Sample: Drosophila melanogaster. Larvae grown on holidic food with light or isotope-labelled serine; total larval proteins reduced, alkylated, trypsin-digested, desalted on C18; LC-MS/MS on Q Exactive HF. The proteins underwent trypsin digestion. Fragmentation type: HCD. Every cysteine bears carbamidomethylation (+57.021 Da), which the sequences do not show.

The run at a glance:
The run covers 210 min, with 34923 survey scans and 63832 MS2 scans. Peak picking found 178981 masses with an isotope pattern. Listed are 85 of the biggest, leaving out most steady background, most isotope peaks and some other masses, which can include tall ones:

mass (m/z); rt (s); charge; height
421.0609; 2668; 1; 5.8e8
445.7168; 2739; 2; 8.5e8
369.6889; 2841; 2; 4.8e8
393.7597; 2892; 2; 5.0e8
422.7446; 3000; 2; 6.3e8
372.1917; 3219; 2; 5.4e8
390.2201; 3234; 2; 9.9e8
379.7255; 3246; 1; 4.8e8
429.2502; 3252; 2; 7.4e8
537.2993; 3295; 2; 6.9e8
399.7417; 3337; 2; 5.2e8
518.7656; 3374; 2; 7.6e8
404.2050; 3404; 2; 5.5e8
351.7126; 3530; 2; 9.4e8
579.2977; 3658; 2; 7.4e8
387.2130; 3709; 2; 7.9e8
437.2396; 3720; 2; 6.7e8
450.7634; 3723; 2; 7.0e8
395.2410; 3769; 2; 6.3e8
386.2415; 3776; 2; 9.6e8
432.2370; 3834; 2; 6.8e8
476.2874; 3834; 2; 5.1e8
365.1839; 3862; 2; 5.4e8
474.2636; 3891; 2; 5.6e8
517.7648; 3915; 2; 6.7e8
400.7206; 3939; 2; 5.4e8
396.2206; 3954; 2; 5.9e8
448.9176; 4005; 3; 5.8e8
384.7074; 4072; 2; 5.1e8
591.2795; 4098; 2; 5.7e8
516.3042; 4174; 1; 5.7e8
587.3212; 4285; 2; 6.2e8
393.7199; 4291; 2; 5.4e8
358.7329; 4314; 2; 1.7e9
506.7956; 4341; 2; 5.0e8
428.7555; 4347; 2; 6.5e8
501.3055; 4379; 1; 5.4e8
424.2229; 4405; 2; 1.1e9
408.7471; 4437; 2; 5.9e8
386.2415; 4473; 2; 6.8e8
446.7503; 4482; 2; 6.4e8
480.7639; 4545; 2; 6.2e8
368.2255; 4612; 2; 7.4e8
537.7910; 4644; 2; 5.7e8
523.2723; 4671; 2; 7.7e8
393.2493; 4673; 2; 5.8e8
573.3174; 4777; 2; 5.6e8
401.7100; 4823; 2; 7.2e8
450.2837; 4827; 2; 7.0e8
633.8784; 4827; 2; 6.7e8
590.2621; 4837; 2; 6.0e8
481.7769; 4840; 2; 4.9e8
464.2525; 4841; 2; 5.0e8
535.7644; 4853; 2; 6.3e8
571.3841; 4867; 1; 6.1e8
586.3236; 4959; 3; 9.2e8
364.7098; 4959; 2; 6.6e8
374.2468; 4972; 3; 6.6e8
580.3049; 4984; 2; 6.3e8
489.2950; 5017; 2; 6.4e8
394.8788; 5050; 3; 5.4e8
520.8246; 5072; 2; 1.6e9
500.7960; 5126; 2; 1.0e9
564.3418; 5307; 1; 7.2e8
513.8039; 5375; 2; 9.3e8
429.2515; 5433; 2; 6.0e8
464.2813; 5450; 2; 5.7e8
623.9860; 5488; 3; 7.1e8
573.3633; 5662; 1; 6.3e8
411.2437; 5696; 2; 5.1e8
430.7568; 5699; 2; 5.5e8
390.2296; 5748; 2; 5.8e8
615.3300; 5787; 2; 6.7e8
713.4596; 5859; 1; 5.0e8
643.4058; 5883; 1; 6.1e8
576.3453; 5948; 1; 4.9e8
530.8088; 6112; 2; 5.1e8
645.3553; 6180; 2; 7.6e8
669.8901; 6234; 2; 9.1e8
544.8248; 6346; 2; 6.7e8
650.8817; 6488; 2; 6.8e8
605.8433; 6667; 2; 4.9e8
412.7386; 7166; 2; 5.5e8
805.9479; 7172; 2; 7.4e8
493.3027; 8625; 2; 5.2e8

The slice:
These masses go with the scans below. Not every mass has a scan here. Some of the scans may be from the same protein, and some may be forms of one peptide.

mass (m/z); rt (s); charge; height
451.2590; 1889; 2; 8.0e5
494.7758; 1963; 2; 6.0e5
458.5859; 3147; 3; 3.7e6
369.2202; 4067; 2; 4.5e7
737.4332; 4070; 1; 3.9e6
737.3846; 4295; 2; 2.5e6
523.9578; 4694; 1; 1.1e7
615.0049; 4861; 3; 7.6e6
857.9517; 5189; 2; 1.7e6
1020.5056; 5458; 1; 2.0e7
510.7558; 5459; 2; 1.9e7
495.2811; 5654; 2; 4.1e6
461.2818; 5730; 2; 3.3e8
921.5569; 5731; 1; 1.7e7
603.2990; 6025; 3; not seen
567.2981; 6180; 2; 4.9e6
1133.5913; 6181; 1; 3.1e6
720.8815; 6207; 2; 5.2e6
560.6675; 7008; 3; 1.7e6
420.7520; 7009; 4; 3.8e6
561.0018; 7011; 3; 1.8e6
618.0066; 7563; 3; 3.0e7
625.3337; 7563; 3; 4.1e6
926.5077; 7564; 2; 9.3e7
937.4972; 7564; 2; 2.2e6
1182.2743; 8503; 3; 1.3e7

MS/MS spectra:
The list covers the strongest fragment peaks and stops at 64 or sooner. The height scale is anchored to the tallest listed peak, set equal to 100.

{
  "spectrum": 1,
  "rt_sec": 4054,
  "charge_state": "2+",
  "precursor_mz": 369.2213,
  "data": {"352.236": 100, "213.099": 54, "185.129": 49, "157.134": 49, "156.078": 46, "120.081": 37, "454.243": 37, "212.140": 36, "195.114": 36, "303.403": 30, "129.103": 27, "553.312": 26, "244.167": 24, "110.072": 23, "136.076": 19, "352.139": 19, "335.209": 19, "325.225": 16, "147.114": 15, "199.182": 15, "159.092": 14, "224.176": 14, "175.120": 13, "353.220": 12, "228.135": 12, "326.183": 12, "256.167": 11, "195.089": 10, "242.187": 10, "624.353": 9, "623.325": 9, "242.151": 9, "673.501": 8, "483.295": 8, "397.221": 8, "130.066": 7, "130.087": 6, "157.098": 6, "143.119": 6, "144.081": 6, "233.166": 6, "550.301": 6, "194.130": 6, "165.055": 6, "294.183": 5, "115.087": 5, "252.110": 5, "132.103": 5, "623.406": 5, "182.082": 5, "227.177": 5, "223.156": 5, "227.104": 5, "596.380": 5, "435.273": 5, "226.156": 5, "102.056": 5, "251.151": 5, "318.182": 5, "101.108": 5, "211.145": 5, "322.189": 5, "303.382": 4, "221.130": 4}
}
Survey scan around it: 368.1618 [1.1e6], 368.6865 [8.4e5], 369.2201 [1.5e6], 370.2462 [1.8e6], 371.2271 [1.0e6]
Possible peptides: {"LAVGAIGH": 0.99}
From: AT02348p (UQCR-C2, Q9VV75)
Fragment assignments: 213.099 = y(2)+, 185.129 = b(2)+, 157.134 = a(2)+, 156.078 = y(1)+, 454.243 = y(5)+, 553.312 = y(6)+, 110.072 = imm. H, 228.135 = internal-AVG, 326.183 = y(3)+, 195.089 = y(2)-H2O+, 624.353 = y(7)+, 242.151 = internal-GAI, 397.221 = y(4)+

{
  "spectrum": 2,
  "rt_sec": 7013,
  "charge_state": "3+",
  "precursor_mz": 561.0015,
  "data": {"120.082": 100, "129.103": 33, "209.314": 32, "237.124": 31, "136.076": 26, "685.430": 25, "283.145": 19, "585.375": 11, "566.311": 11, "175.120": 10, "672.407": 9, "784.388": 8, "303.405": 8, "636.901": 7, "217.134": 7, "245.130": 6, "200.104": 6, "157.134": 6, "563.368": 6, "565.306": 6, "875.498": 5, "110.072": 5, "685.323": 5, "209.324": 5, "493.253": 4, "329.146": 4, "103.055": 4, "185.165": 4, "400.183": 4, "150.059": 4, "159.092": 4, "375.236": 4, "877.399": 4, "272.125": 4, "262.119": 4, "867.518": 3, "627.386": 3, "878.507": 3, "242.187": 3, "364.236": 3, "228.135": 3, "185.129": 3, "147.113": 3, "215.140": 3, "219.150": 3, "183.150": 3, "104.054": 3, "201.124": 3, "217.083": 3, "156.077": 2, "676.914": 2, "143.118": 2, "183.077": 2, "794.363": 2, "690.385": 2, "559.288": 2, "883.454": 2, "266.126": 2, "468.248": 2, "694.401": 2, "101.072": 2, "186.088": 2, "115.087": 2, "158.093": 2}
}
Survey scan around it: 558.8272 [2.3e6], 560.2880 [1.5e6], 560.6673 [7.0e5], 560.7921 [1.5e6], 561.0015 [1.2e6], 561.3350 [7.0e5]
Possible peptides: {"FYPFLKPRPLVFR picked at isotope +1": 0.65}
From: AT14148p (Sccpdh1, Q9VN86), if the peptide is right
Fragment assignments: 120.082 = imm. F, 136.076 = imm. Y, 685.430 = y(11)++, 283.145 = a(2)+, 175.120 = y(1)+, 636.901 = y(10)++, 217.134 = internal-PF-CO, 245.130 = internal-PF, 563.368 = y(9)++, 565.306 = b(9)-NH3++, 875.498 = b(7)-H2O+, 867.518 = y(7)-NH3+, 242.187 = internal-LK, 676.914 = y(11)-NH3++, 158.093 = y(1)-NH3+

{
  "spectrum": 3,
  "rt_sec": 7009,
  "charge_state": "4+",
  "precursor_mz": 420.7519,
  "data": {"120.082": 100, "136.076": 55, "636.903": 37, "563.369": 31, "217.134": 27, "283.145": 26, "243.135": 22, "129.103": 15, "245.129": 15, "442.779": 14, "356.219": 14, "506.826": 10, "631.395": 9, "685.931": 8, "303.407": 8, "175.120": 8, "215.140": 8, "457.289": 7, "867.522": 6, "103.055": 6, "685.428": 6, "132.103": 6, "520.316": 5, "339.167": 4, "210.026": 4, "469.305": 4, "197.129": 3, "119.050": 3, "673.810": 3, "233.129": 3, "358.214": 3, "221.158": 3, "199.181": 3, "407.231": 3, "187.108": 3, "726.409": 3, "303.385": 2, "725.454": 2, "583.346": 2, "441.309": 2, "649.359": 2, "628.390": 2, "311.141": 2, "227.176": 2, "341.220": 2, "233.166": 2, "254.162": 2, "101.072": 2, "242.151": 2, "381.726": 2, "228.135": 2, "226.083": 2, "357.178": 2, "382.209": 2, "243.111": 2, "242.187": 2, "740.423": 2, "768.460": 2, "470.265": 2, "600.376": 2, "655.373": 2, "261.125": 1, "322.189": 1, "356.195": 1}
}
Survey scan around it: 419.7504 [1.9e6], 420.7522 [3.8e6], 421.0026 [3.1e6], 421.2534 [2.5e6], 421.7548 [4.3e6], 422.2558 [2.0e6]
Possible peptides: {"FYPFLKPRPLVFR": 0.99}
From: AT14148p (Sccpdh1, Q9VN86)
Fragment assignments: 120.082 = imm. F, 136.076 = imm. Y, 636.903 = y(10)++, 563.369 = y(9)++, 217.134 = internal-PF-CO, 283.145 = a(2)+, 245.129 = internal-PF, 442.779 = y(7)++, 506.826 = y(8)++, 631.395 = y(5)+, 685.931 = y(11)++ isotope, 175.120 = y(1)+, 457.289 = y(11)+++, 867.522 = y(7)-NH3+, 685.428 = y(11)++, 233.129 = internal-YP-CO, 358.214 = internal-PFL, 628.390 = y(10)-NH3++, 311.141 = b(2)+, 254.162 = internal-PR, 242.187 = internal-LK, 261.125 = internal-YP, 322.189 = y(2)+

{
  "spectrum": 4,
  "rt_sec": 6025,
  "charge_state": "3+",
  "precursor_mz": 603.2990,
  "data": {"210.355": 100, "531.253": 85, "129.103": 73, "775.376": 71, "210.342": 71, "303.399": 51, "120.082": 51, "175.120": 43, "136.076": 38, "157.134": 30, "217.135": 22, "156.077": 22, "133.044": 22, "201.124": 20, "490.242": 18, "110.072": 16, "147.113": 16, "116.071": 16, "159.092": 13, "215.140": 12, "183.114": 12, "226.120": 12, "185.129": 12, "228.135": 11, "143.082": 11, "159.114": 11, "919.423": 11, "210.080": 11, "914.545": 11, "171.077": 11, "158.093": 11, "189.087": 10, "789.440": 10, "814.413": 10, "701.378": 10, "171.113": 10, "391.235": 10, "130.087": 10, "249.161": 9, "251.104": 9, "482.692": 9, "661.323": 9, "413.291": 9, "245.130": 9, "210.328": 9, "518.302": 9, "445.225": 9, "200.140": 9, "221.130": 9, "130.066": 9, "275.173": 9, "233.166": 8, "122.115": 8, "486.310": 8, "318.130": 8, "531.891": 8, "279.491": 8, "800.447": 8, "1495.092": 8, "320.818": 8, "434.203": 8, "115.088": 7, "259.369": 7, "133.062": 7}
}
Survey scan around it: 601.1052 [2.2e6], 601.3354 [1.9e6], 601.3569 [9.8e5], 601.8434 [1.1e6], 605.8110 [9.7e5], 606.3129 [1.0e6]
Possible peptides: {"STEVDKVCLPFPGSDR picked at isotope +1": 0.90}
From: AT14148p (Sccpdh1, Q9VN86)
Fragment assignments: 531.253 = y(5)+, 775.376 = y(7)+, 120.082 = imm. F, 175.120 = y(1)+, 133.044 = imm. C(cam), 919.423 = b(8)+, 171.077 = b(2)-H2O+, 158.093 = y(1)-NH3+, 189.087 = b(2)+, 318.130 = b(3)+, 434.203 = y(4)+

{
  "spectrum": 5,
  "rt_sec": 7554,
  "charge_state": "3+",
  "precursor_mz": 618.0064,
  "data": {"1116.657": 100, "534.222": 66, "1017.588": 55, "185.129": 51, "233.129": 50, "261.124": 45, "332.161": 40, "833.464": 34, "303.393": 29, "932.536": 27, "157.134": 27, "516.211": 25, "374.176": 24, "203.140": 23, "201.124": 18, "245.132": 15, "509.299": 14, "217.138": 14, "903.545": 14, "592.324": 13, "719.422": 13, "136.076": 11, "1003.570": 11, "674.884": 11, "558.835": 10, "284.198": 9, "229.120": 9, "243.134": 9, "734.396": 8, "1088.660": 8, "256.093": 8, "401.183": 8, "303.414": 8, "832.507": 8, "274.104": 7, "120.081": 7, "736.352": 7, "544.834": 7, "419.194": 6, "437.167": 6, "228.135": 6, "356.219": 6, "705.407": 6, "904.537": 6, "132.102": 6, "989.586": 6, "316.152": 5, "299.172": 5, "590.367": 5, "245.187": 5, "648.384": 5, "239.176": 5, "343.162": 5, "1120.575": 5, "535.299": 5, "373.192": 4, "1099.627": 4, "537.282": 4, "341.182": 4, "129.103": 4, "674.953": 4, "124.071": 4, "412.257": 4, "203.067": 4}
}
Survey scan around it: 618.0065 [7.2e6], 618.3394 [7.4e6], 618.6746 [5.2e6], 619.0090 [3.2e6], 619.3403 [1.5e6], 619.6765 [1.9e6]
Possible peptides: {"LAVGAIGHLANVPYASDLA": 0.99}
From: AT02348p (UQCR-C2, Q9VV75)
Fragment assignments: 1116.657 = b(12)+, 534.222 = internal-PYASD, 1017.588 = b(11)+, 185.129 = b(2)+, 332.161 = internal-PYA, 157.134 = a(2)+, 203.140 = y(2)+, 509.299 = b(11)++, 903.545 = b(10)+, 719.422 = b(8)+, 136.076 = imm. Y, 558.835 = b(12)++, 284.198 = b(3)+, 1088.660 = a(12)+, 256.093 = internal-ASD-H2O, 832.507 = b(9)+, 274.104 = internal-ASD, 736.352 = y(7)+, 419.194 = internal-PYAS, 437.167 = internal-YASD, 228.135 = internal-AVG, 316.152 = internal-SDL, 299.172 = internal-LAN, 1099.627 = b(12)-NH3+, 412.257 = b(5)+

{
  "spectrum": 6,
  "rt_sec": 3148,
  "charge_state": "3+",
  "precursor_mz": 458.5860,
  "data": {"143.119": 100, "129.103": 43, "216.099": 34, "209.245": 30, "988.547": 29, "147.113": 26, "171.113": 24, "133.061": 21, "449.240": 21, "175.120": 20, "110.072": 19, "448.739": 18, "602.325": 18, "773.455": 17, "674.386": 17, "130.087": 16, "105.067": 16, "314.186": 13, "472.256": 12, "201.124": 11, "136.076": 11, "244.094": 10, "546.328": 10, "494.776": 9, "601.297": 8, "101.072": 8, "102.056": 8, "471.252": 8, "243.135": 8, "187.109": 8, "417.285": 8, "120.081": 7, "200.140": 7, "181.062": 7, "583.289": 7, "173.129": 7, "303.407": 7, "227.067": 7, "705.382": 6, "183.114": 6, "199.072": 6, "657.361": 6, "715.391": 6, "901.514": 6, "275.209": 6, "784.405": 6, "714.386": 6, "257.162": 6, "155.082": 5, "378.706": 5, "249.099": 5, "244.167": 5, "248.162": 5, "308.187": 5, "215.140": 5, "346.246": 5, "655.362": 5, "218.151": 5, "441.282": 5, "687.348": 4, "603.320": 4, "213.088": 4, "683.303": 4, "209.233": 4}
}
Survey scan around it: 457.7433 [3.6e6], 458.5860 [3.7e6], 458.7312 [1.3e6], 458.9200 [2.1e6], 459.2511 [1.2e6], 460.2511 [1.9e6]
Possible peptides: {"GISQSQVQEAAKK": 0.99}
From: AT02348p (UQCR-C2, Q9VV75)
Fragment assignments: 143.119 = a(2)+, 129.103 = y(1)-H2O+, 988.547 = y(9)+, 147.113 = y(1)+, 171.113 = b(2)+, 602.325 = y(11)++, 773.455 = y(7)+, 674.386 = y(6)+, 130.087 = y(1)-NH3+, 546.328 = y(5)+, 494.776 = y(9)++, 601.297 = b(6)+, 101.072 = imm. Q, 102.056 = imm. E, 417.285 = y(4)+, 583.289 = b(6)-H2O+, 657.361 = y(6)-NH3+, 901.514 = y(8)+, 275.209 = y(2)+, 346.246 = y(3)+

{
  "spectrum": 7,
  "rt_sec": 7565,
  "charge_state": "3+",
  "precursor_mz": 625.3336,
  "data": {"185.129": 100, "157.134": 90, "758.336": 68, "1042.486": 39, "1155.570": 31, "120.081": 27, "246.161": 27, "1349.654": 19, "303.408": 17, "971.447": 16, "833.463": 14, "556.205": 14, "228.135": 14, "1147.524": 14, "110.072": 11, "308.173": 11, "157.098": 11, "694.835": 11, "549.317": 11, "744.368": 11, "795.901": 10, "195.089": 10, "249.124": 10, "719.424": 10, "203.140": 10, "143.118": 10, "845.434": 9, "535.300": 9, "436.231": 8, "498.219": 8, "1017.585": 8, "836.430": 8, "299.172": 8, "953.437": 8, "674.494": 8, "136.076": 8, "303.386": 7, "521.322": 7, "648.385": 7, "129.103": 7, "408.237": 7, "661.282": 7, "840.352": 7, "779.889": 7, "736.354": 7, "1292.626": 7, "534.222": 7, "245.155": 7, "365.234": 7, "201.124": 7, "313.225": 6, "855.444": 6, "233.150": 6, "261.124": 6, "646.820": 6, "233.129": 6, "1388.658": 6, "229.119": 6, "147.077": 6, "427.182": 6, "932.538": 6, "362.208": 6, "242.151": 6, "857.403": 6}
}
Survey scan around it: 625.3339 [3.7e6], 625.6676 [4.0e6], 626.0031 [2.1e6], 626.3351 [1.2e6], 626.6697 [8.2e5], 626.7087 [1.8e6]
Relative to scan 5, this peptide measures about 21.98 Da heavier. Recurring here: scan 5's b(2)+, b(8)+, b(11)+ and y(2)+. Moved by the same mass: scan 5's y(7)+ to 758.336.
Possible peptides: {"LAVGAIGHLANVPYASDLA and a sodium ion in place of a proton (+21.982 Da), position not fixed by the fragments": 0.90}
From: AT02348p (UQCR-C2, Q9VV75)
Fragment assignments: 185.129 = b(2)+, 157.134 = a(2)+, 758.336 = y(7)+, 1042.486 = y(10)+, 1155.570 = y(11)+, 1349.654 = y(13)+, 971.447 = y(9)+, 556.205 = internal-PYASD[Cation:Na], 228.135 = internal-AVG, 110.072 = imm. H, 308.173 = internal-IGH, 157.098 = internal-VG, 795.901 = y(16)++, 195.089 = internal-GH, 719.424 = b(8)+, 203.140 = y(2)+, 845.434 = y(17)++, 436.231 = internal-HLAN, 498.219 = y(5)+, 1017.585 = b(11)+, 836.430 = b(17)++, 299.172 = internal-LAN, 953.437 = y(9)-H2O+, 136.076 = imm. Y, 129.103 = internal-VG-CO, 661.282 = y(6)+, 1292.626 = y(12)+, 261.124 = internal-PY, 646.820 = y(12)++, 233.129 = internal-PY-CO, 427.182 = y(4)+, 242.151 = internal-GAI, 857.403 = y(8)+

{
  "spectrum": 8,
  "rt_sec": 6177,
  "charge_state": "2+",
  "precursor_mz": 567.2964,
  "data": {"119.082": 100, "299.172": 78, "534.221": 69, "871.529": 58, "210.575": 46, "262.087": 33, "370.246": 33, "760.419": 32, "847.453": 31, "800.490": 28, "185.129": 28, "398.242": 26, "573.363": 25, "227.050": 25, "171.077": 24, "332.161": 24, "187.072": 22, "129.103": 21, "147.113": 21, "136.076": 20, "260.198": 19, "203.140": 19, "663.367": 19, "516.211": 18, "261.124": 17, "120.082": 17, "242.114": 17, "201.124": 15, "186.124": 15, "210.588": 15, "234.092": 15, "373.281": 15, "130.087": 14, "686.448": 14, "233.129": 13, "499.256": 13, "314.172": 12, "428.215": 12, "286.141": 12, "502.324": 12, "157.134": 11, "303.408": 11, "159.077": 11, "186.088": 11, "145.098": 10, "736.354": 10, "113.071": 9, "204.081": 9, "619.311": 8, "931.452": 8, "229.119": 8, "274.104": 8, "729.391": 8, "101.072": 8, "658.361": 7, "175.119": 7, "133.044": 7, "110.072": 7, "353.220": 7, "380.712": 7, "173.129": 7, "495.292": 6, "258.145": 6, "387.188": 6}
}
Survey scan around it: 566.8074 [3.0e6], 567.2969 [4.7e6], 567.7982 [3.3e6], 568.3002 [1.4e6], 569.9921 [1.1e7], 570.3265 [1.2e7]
Against scan 5, the neutral mass is about 718.42 Da lighter. The peaks in common include that scan's b(2)+, y(2)+ and y(7)+. Moved by the same mass: that scan's b(11)+ to 299.172 (b(3)+ here), b(12)+ to 398.242 (b(4)+ here).
Possible peptides: {"LANVPYASDLA": 0.99}
From: AT02348p (UQCR-C2, Q9VV75)
Fragment assignments: 299.172 = b(3)+, 370.246 = a(4)+, 185.129 = b(2)+, 398.242 = b(4)+, 136.076 = imm. Y, 203.140 = y(2)+, 157.134 = a(2)+, 736.354 = y(7)+, 931.452 = b(9)+, 729.391 = b(7)+, 658.361 = b(6)+, 495.292 = b(5)+, 387.188 = y(4)-H2O+

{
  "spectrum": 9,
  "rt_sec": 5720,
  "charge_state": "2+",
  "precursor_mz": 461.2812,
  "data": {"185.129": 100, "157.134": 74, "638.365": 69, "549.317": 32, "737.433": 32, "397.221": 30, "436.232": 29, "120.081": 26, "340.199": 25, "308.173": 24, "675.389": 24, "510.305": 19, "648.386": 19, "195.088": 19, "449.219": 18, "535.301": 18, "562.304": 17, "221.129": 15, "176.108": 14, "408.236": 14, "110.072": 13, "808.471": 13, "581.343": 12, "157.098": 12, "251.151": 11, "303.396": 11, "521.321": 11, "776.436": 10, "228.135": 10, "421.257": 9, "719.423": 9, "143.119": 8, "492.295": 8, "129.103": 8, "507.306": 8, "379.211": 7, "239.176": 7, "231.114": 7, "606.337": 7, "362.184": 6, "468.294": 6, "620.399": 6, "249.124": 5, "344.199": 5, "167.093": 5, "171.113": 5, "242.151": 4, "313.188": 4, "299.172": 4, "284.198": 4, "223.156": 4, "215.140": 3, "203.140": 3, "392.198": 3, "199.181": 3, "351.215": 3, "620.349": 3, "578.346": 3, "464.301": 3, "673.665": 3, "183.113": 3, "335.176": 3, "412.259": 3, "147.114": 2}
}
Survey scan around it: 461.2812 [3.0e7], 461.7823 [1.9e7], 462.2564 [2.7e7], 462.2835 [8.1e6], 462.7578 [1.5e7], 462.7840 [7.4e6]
Against scan 1, this peptide measures about 184.12 Da heavier. Shared peaks include scan 1's b(2)+. Moved by the same mass: that scan's y(1)+ to 340.199 (y(3)+ here), y(2)+ to 397.221 (y(4)+ here), y(3)+ to 510.305 (y(5)+ here), y(4)+ to 581.343 (y(6)+ here), y(5)+ to 638.365 (y(7)+ here).
Possible peptides: {"LAVGAIGHLA": 0.99}
From: AT02348p (UQCR-C2, Q9VV75)
Fragment assignments: 185.129 = b(2)+, 157.134 = a(2)+, 638.365 = y(7)+, 737.433 = y(8)+, 397.221 = y(4)+, 340.199 = y(3)+, 308.173 = internal-IGH, 510.305 = y(5)+, 195.088 = internal-GH, 110.072 = imm. H, 808.471 = y(9)+, 581.343 = y(6)+, 157.098 = internal-VG, 251.151 = internal-HL, 228.135 = internal-AVG, 421.257 = internal-IGHL, 719.423 = b(8)+, 143.119 = internal-AV-CO, 129.103 = internal-VG-CO, 379.211 = y(4)-H2O+, 167.093 = internal-GH-CO, 171.113 = internal-AV, 242.151 = internal-GAI, 299.172 = internal-AVGA, 284.198 = b(3)+, 223.156 = internal-HL-CO, 203.140 = y(2)+, 412.259 = b(5)+

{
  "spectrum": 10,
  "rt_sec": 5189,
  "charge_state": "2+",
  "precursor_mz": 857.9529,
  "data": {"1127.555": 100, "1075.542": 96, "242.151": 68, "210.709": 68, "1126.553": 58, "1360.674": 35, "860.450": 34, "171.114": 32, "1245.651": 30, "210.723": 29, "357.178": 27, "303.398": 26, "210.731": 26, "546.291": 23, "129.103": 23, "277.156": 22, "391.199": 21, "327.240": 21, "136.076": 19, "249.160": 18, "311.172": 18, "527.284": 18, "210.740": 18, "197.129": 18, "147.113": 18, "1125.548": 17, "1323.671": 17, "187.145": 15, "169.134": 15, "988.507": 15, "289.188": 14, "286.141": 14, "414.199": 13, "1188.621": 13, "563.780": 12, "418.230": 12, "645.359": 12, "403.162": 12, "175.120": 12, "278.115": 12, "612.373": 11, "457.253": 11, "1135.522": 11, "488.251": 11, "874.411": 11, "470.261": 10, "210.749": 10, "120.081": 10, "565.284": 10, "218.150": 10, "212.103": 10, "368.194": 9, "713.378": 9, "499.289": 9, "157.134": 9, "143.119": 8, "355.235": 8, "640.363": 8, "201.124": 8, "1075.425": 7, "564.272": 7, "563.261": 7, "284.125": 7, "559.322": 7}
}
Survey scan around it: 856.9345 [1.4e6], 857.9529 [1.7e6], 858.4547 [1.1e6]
Possible peptides: {"LGAIDGISQSQVQEAAK": 0.99}
From: AT02348p (UQCR-C2, Q9VV75)
Fragment assignments: 1075.542 = y(10)+, 242.151 = b(3)+, 1360.674 = y(13)+, 860.450 = y(8)+, 171.114 = b(2)+, 1245.651 = y(12)+, 357.178 = internal-VQE, 546.291 = y(5)+, 129.103 = y(1)-H2O+, 327.240 = a(4)+, 527.284 = b(6)+, 147.113 = y(1)+, 988.507 = y(9)+, 289.188 = y(3)+, 286.141 = internal-IDG, 1188.621 = y(11)+, 418.230 = y(4)+, 645.359 = y(6)+, 612.373 = a(7)+, 470.261 = b(5)+, 218.150 = y(2)+, 499.289 = a(6)+, 143.119 = a(2)+, 355.235 = b(4)+, 640.363 = b(7)+, 201.124 = y(2)-NH3+

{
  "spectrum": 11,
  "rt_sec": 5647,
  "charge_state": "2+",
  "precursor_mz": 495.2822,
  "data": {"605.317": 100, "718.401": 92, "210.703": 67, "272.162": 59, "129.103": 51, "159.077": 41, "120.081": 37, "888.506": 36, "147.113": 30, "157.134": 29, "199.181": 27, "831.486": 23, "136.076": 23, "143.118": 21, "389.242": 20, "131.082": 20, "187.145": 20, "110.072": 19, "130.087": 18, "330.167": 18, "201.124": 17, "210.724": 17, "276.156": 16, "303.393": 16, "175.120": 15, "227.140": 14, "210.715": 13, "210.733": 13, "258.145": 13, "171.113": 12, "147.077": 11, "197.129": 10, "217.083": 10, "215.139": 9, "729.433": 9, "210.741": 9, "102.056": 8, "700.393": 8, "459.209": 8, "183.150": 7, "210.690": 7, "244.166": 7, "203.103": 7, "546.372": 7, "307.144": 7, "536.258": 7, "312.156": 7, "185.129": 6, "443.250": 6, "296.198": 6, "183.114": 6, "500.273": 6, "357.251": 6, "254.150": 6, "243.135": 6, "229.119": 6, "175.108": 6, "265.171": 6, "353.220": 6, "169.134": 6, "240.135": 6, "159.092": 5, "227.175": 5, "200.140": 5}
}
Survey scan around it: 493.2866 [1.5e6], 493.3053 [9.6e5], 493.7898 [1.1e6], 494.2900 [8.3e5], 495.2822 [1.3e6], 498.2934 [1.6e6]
Possible peptides: {"TGLISELEK": 0.99}
From: AT14148p (Sccpdh1, Q9VN86)
Fragment assignments: 605.317 = y(5)+, 718.401 = y(6)+, 272.162 = b(3)+, 129.103 = y(1)-H2O+, 159.077 = b(2)+, 888.506 = y(8)+, 147.113 = y(1)+, 199.181 = internal-LI-CO, 831.486 = y(7)+, 143.118 = internal-GL-CO, 389.242 = y(3)+, 131.082 = a(2)+, 130.087 = y(1)-NH3+, 330.167 = internal-ISE, 201.124 = internal-IS, 276.156 = y(2)+, 258.145 = y(2)-H2O+, 171.113 = internal-GL, 217.083 = internal-SE, 215.139 = internal-EL-CO, 102.056 = imm. E, 700.393 = y(6)-H2O+, 459.209 = internal-SELE, 244.166 = a(3)+, 312.156 = internal-ISE-H2O, 443.250 = internal-LISE, 183.114 = internal-IS-H2O, 500.273 = y(4)-H2O+, 254.150 = b(3)-H2O+, 243.135 = internal-EL, 227.175 = internal-LI

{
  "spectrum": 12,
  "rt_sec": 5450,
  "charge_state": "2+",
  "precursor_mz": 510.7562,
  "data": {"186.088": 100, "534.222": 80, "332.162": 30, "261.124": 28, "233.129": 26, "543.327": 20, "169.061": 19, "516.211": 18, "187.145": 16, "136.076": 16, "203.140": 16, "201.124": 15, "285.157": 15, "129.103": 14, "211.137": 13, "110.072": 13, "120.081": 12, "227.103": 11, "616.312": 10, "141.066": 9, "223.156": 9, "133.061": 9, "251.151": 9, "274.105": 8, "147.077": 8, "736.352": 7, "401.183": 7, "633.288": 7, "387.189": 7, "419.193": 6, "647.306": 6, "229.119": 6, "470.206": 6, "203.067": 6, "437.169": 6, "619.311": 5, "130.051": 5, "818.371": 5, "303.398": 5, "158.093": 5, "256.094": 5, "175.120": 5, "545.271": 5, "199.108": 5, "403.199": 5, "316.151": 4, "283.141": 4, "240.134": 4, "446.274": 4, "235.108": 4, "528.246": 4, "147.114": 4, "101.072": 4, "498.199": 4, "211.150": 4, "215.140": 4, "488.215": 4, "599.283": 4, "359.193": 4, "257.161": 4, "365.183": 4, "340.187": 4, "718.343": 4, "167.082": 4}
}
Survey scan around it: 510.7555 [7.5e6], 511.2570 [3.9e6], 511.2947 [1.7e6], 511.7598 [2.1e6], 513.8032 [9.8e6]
Compared with scan 8, this peptide measures about 113.08 Da lighter. Shared peaks include scan 8's y(2)+ and y(7)+. Moved by the same mass: that scan's b(3)+ to 186.088 (b(2)+ here), b(4)+ to 285.157 (b(3)+ here), b(6)+ to 545.271 (b(5)+ here), b(7)+ to 616.312 (b(6)+ here), b(9)+ to 818.371 (b(8)+ here).
Possible peptides: {"ANVPYASDLA": 0.98}
From: AT02348p (UQCR-C2, Q9VV75)
Fragment assignments: 186.088 = b(2)+, 534.222 = internal-PYASD, 332.162 = internal-PYA, 169.061 = b(2)-NH3+, 136.076 = imm. Y, 203.140 = y(2)+, 285.157 = b(3)+, 616.312 = b(6)+, 274.105 = internal-ASD, 736.352 = y(7)+, 387.189 = y(4)-H2O+, 419.193 = internal-PYAS, 647.306 = internal-PYASDL, 437.169 = internal-YASD, 818.371 = b(8)+, 158.093 = a(2)+, 256.094 = internal-ASD-H2O, 545.271 = b(5)+, 316.151 = internal-SDL, 528.246 = b(5)-NH3+, 599.283 = b(6)-NH3+, 257.161 = a(3)+, 365.183 = b(4)-NH3+, 718.343 = y(7)-H2O+

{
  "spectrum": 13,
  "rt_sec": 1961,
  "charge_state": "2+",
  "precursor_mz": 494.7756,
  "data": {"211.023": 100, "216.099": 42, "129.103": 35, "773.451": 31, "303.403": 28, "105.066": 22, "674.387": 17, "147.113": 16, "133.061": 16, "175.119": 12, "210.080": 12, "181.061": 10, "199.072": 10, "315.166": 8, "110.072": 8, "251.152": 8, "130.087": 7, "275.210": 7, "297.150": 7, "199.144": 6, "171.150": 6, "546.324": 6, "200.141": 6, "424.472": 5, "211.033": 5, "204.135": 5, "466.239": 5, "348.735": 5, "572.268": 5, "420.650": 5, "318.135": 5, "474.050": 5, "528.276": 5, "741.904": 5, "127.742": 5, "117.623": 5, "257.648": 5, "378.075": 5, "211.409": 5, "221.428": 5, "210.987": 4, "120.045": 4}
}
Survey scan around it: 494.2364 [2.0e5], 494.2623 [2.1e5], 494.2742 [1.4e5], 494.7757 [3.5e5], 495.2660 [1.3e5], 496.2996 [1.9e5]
Relative to scan 6, this peptide measures about 385.20 Da lighter. The peaks in common include scan 6's y(1)+, y(2)+, y(5)+, y(6)+ and y(7)+. Shifted by that mass: scan 6's b(6)+ to 216.099 (b(2)+ here).
Possible peptides: {"SQVQEAAKK": 0.99}
From: AT02348p (UQCR-C2, Q9VV75)
Fragment assignments: 216.099 = b(2)+, 129.103 = y(1)-H2O+, 773.451 = y(7)+, 674.387 = y(6)+, 147.113 = y(1)+, 199.072 = b(2)-NH3+, 315.166 = b(3)+, 130.087 = y(1)-NH3+, 275.210 = y(2)+, 297.150 = b(3)-H2O+, 546.324 = y(5)+, 572.268 = b(5)+

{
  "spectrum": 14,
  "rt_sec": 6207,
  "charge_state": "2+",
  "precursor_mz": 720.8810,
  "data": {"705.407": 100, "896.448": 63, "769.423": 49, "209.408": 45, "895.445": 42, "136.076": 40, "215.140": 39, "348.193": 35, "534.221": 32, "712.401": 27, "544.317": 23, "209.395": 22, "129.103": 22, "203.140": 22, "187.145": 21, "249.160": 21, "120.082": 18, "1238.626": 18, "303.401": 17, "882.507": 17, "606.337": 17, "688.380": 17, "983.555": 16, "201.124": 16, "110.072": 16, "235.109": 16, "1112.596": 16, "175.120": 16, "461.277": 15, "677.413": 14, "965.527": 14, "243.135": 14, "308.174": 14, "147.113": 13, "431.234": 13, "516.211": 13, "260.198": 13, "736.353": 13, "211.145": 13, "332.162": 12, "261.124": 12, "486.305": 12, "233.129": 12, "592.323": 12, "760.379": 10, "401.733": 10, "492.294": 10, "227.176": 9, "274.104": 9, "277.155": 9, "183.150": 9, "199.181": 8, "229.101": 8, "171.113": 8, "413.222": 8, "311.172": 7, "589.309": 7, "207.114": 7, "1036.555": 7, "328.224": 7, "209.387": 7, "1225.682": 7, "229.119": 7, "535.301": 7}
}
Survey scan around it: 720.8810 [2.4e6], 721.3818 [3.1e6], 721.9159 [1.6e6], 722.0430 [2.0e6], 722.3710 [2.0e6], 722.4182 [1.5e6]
Compared with scan 8, this peptide measures about 307.17 Da heavier. The peaks in common include scan 8's y(2)+ and y(7)+. Moved by the same mass: that scan's b(2)+ to 492.294 (b(5)+ here), b(3)+ to 606.337 (b(6)+ here), b(4)+ to 705.407 (b(7)+ here), b(6)+ to 965.527 (b(9)+ here), b(7)+ to 1036.555 (b(10)+ here).
Possible peptides: {"IGHLANVPYASDLA": 0.99}
From: AT02348p (UQCR-C2, Q9VV75)
Fragment assignments: 705.407 = b(7)+, 136.076 = imm. Y, 534.221 = internal-PYASD, 203.140 = y(2)+, 1238.626 = b(12)+, 606.337 = b(6)+, 688.380 = b(7)-NH3+, 110.072 = imm. H, 677.413 = a(7)+, 965.527 = b(9)+, 308.174 = b(3)+, 736.353 = y(7)+, 332.162 = internal-PYA, 401.733 = b(8)++, 492.294 = b(5)+, 274.104 = internal-ASD, 171.113 = b(2)+, 311.172 = internal-NVP, 589.309 = b(6)-NH3+, 1036.555 = b(10)+

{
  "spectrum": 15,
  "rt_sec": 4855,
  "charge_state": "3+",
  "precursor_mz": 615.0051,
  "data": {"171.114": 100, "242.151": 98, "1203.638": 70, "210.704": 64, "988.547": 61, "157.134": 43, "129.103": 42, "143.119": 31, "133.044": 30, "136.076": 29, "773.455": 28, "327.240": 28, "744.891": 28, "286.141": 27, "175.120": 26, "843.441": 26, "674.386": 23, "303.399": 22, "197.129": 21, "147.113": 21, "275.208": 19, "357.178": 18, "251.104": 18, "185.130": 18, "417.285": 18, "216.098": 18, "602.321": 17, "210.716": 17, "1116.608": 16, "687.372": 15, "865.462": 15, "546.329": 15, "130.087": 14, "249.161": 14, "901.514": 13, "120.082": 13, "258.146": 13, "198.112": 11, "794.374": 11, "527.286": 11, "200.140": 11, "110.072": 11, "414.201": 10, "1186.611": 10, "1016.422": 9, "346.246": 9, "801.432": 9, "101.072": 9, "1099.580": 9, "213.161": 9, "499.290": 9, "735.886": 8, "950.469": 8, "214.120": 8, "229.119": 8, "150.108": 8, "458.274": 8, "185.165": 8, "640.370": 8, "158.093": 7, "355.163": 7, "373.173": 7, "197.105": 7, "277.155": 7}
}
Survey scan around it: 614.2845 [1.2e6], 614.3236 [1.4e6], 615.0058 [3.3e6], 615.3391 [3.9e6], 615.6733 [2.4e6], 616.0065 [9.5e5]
Compared with scan 10, the neutral mass is about 128.10 Da heavier. Recurring here: that scan's b(2)+, b(3)+, b(6)+, b(7)+ and y(1)+. Moved by the same mass: that scan's y(2)+ to 346.246 (y(3)+ here), y(3)+ to 417.285 (y(4)+ here), y(4)+ to 546.329 (y(5)+ here), y(5)+ to 674.386 (y(6)+ here), y(6)+ to 773.455 (y(7)+ here).
Possible peptides: {"LGAIDGISQSQVQEAAKK": 0.99}
From: AT02348p (UQCR-C2, Q9VV75)
Fragment assignments: 171.114 = b(2)+, 242.151 = b(3)+, 1203.638 = y(11)+, 988.547 = y(9)+, 157.134 = internal-AI-CO, 129.103 = y(1)-H2O+, 143.119 = a(2)+, 773.455 = y(7)+, 744.891 = y(14)++, 286.141 = internal-IDG, 674.386 = y(6)+, 147.113 = y(1)+, 275.208 = y(2)+, 357.178 = internal-VQE, 185.130 = internal-AI, 417.285 = y(4)+, 216.098 = internal-SQ, 602.321 = y(11)++, 1116.608 = y(10)+, 687.372 = y(13)++, 865.462 = y(17)++, 546.329 = y(5)+, 130.087 = y(1)-NH3+, 901.514 = y(8)+, 258.146 = internal-GIS, 527.286 = b(6)+, 200.140 = internal-AK, 1186.611 = y(11)-NH3+, 346.246 = y(3)+, 801.432 = y(15)++, 101.072 = imm. Q, 1099.580 = y(10)-NH3+, 499.290 = a(6)+, 735.886 = y(14)-H2O++, 229.119 = internal-ID, 640.370 = b(7)+, 373.173 = internal-DGIS

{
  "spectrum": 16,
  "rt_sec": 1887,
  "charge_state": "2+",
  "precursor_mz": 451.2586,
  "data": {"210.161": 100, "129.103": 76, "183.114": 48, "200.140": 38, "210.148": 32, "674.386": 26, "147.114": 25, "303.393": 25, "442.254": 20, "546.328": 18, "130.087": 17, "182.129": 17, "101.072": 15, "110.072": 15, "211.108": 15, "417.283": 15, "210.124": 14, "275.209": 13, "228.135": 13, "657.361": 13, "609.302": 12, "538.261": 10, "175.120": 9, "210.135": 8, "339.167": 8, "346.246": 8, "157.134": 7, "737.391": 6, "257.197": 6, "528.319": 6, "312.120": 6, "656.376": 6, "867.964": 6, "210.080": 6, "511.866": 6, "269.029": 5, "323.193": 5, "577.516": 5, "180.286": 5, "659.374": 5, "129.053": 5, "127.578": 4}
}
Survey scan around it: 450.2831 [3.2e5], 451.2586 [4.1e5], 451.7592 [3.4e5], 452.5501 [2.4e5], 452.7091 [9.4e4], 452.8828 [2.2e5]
Relative to scan 13, the neutral mass is about 87.03 Da lighter. The peaks in common include that scan's y(1)+, y(2)+, y(5)+ and y(6)+. Moved by the same mass: that scan's b(3)+ to 228.135 (b(2)+ here).
Possible peptides: {"QVQEAAKK": 0.99}
From: AT02348p (UQCR-C2, Q9VV75)
Fragment assignments: 129.103 = y(1)-H2O+, 200.140 = a(2)+, 674.386 = y(6)+, 147.114 = y(1)+, 442.254 = prec-H2O++, 546.328 = y(5)+, 130.087 = y(1)-NH3+, 101.072 = a(1)+, 211.108 = b(2)-NH3+, 417.283 = y(4)+, 210.124 = b(2)-H2O+, 275.209 = y(2)+, 228.135 = b(2)+, 657.361 = y(6)-NH3+, 609.302 = b(6)-H2O+, 538.261 = b(5)-H2O+, 339.167 = b(3)-NH3+, 346.246 = y(3)+, 737.391 = b(7)-H2O+, 257.197 = y(2)-H2O+, 528.319 = y(5)-H2O+, 656.376 = y(6)-H2O+

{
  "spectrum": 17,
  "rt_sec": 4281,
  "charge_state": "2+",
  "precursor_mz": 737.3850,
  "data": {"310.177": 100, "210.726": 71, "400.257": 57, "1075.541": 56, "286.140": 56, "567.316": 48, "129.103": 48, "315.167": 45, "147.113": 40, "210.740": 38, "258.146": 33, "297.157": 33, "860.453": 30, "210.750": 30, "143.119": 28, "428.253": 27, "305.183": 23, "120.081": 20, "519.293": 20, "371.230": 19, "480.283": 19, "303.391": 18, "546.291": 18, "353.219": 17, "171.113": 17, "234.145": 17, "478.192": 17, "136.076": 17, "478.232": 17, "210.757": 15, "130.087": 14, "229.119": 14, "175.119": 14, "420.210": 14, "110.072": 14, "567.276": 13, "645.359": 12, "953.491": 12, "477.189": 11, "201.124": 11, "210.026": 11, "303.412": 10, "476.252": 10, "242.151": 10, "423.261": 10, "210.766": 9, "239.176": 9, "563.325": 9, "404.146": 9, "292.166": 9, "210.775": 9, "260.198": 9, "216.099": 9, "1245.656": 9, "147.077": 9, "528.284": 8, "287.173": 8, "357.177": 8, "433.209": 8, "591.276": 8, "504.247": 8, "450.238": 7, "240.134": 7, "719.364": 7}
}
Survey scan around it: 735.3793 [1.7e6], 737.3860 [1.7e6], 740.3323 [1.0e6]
Compared with scan 10, the neutral mass is about 241.14 Da lighter. Recurring here: scan 10's y(1)+, y(5)+, y(6)+, y(8)+, y(10)+ and y(12)+. Moved by the same mass: that scan's b(5)+ to 229.119 (b(2)+ here), b(6)+ to 286.140 (b(3)+ here).
Possible peptides: {"IDGISQSQVQEAAK": 0.99}
From: AT02348p (UQCR-C2, Q9VV75)
Fragment assignments: 1075.541 = y(10)+, 286.140 = b(3)+, 129.103 = y(1)-H2O+, 315.167 = internal-SQV, 147.113 = y(1)+, 258.146 = a(3)+, 297.157 = internal-SQV-H2O, 860.453 = y(8)+, 546.291 = y(5)+, 130.087 = y(1)-NH3+, 229.119 = b(2)+, 645.359 = y(6)+, 201.124 = a(2)+, 1245.656 = y(12)+, 528.284 = y(5)-H2O+, 357.177 = internal-VQE

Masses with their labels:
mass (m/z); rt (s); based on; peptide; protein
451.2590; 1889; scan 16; QVQEAAKK; UQCR-C2
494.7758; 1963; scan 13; SQVQEAAKK; UQCR-C2
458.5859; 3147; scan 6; GISQSQVQEAAKK; UQCR-C2
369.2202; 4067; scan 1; LAVGAIGH; UQCR-C2
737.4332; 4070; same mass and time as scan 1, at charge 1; LAVGAIGH; UQCR-C2
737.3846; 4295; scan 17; IDGISQSQVQEAAK; UQCR-C2
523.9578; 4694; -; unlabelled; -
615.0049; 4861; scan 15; LGAIDGISQSQVQEAAKK; UQCR-C2
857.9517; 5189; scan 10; LGAIDGISQSQVQEAAK; UQCR-C2
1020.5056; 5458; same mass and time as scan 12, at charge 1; ANVPYASDLA; UQCR-C2
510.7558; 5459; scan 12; ANVPYASDLA; UQCR-C2
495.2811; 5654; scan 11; TGLISELEK; Sccpdh1
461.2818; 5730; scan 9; LAVGAIGHLA; UQCR-C2
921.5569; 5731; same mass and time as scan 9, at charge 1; LAVGAIGHLA; UQCR-C2
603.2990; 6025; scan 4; STEVDKVCLPFPGSDR picked at isotope +1; Sccpdh1
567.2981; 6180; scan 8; LANVPYASDLA; UQCR-C2
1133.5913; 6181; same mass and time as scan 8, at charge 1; LANVPYASDLA; UQCR-C2
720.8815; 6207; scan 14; IGHLANVPYASDLA; UQCR-C2
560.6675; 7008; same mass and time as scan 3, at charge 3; FYPFLKPRPLVFR; Sccpdh1
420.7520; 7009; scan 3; FYPFLKPRPLVFR; Sccpdh1
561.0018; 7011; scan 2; FYPFLKPRPLVFR picked at isotope +1 (uncertain); Sccpdh1, if the peptide is right
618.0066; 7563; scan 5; LAVGAIGHLANVPYASDLA; UQCR-C2
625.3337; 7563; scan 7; LAVGAIGHLANVPYASDLA with a sodium ion in place of a proton (+21.982 Da) (unlocalised); UQCR-C2
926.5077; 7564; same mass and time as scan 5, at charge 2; LAVGAIGHLANVPYASDLA; UQCR-C2
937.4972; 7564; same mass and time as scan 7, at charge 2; LAVGAIGHLANVPYASDLA and a sodium ion in place of a proton (+21.982 Da), position not fixed by the fragments; UQCR-C2
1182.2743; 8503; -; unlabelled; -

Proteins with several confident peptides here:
- Scans 1, 5, 6, 7, 8, 9, 10, 12, 13, 14, 15, 16 and 17: 12 peptides of AT02348p (UQCR-C2, Q9VV75). These scans cover residues 399-416 and 422-440 of its 440 residues.
- Scans 3, 4 and 11: 3 peptides of AT14148p (Sccpdh1, Q9VN86). These scans cover residues 220-248 and 409-417 of its 430 residues. Scan 2 may belong here too.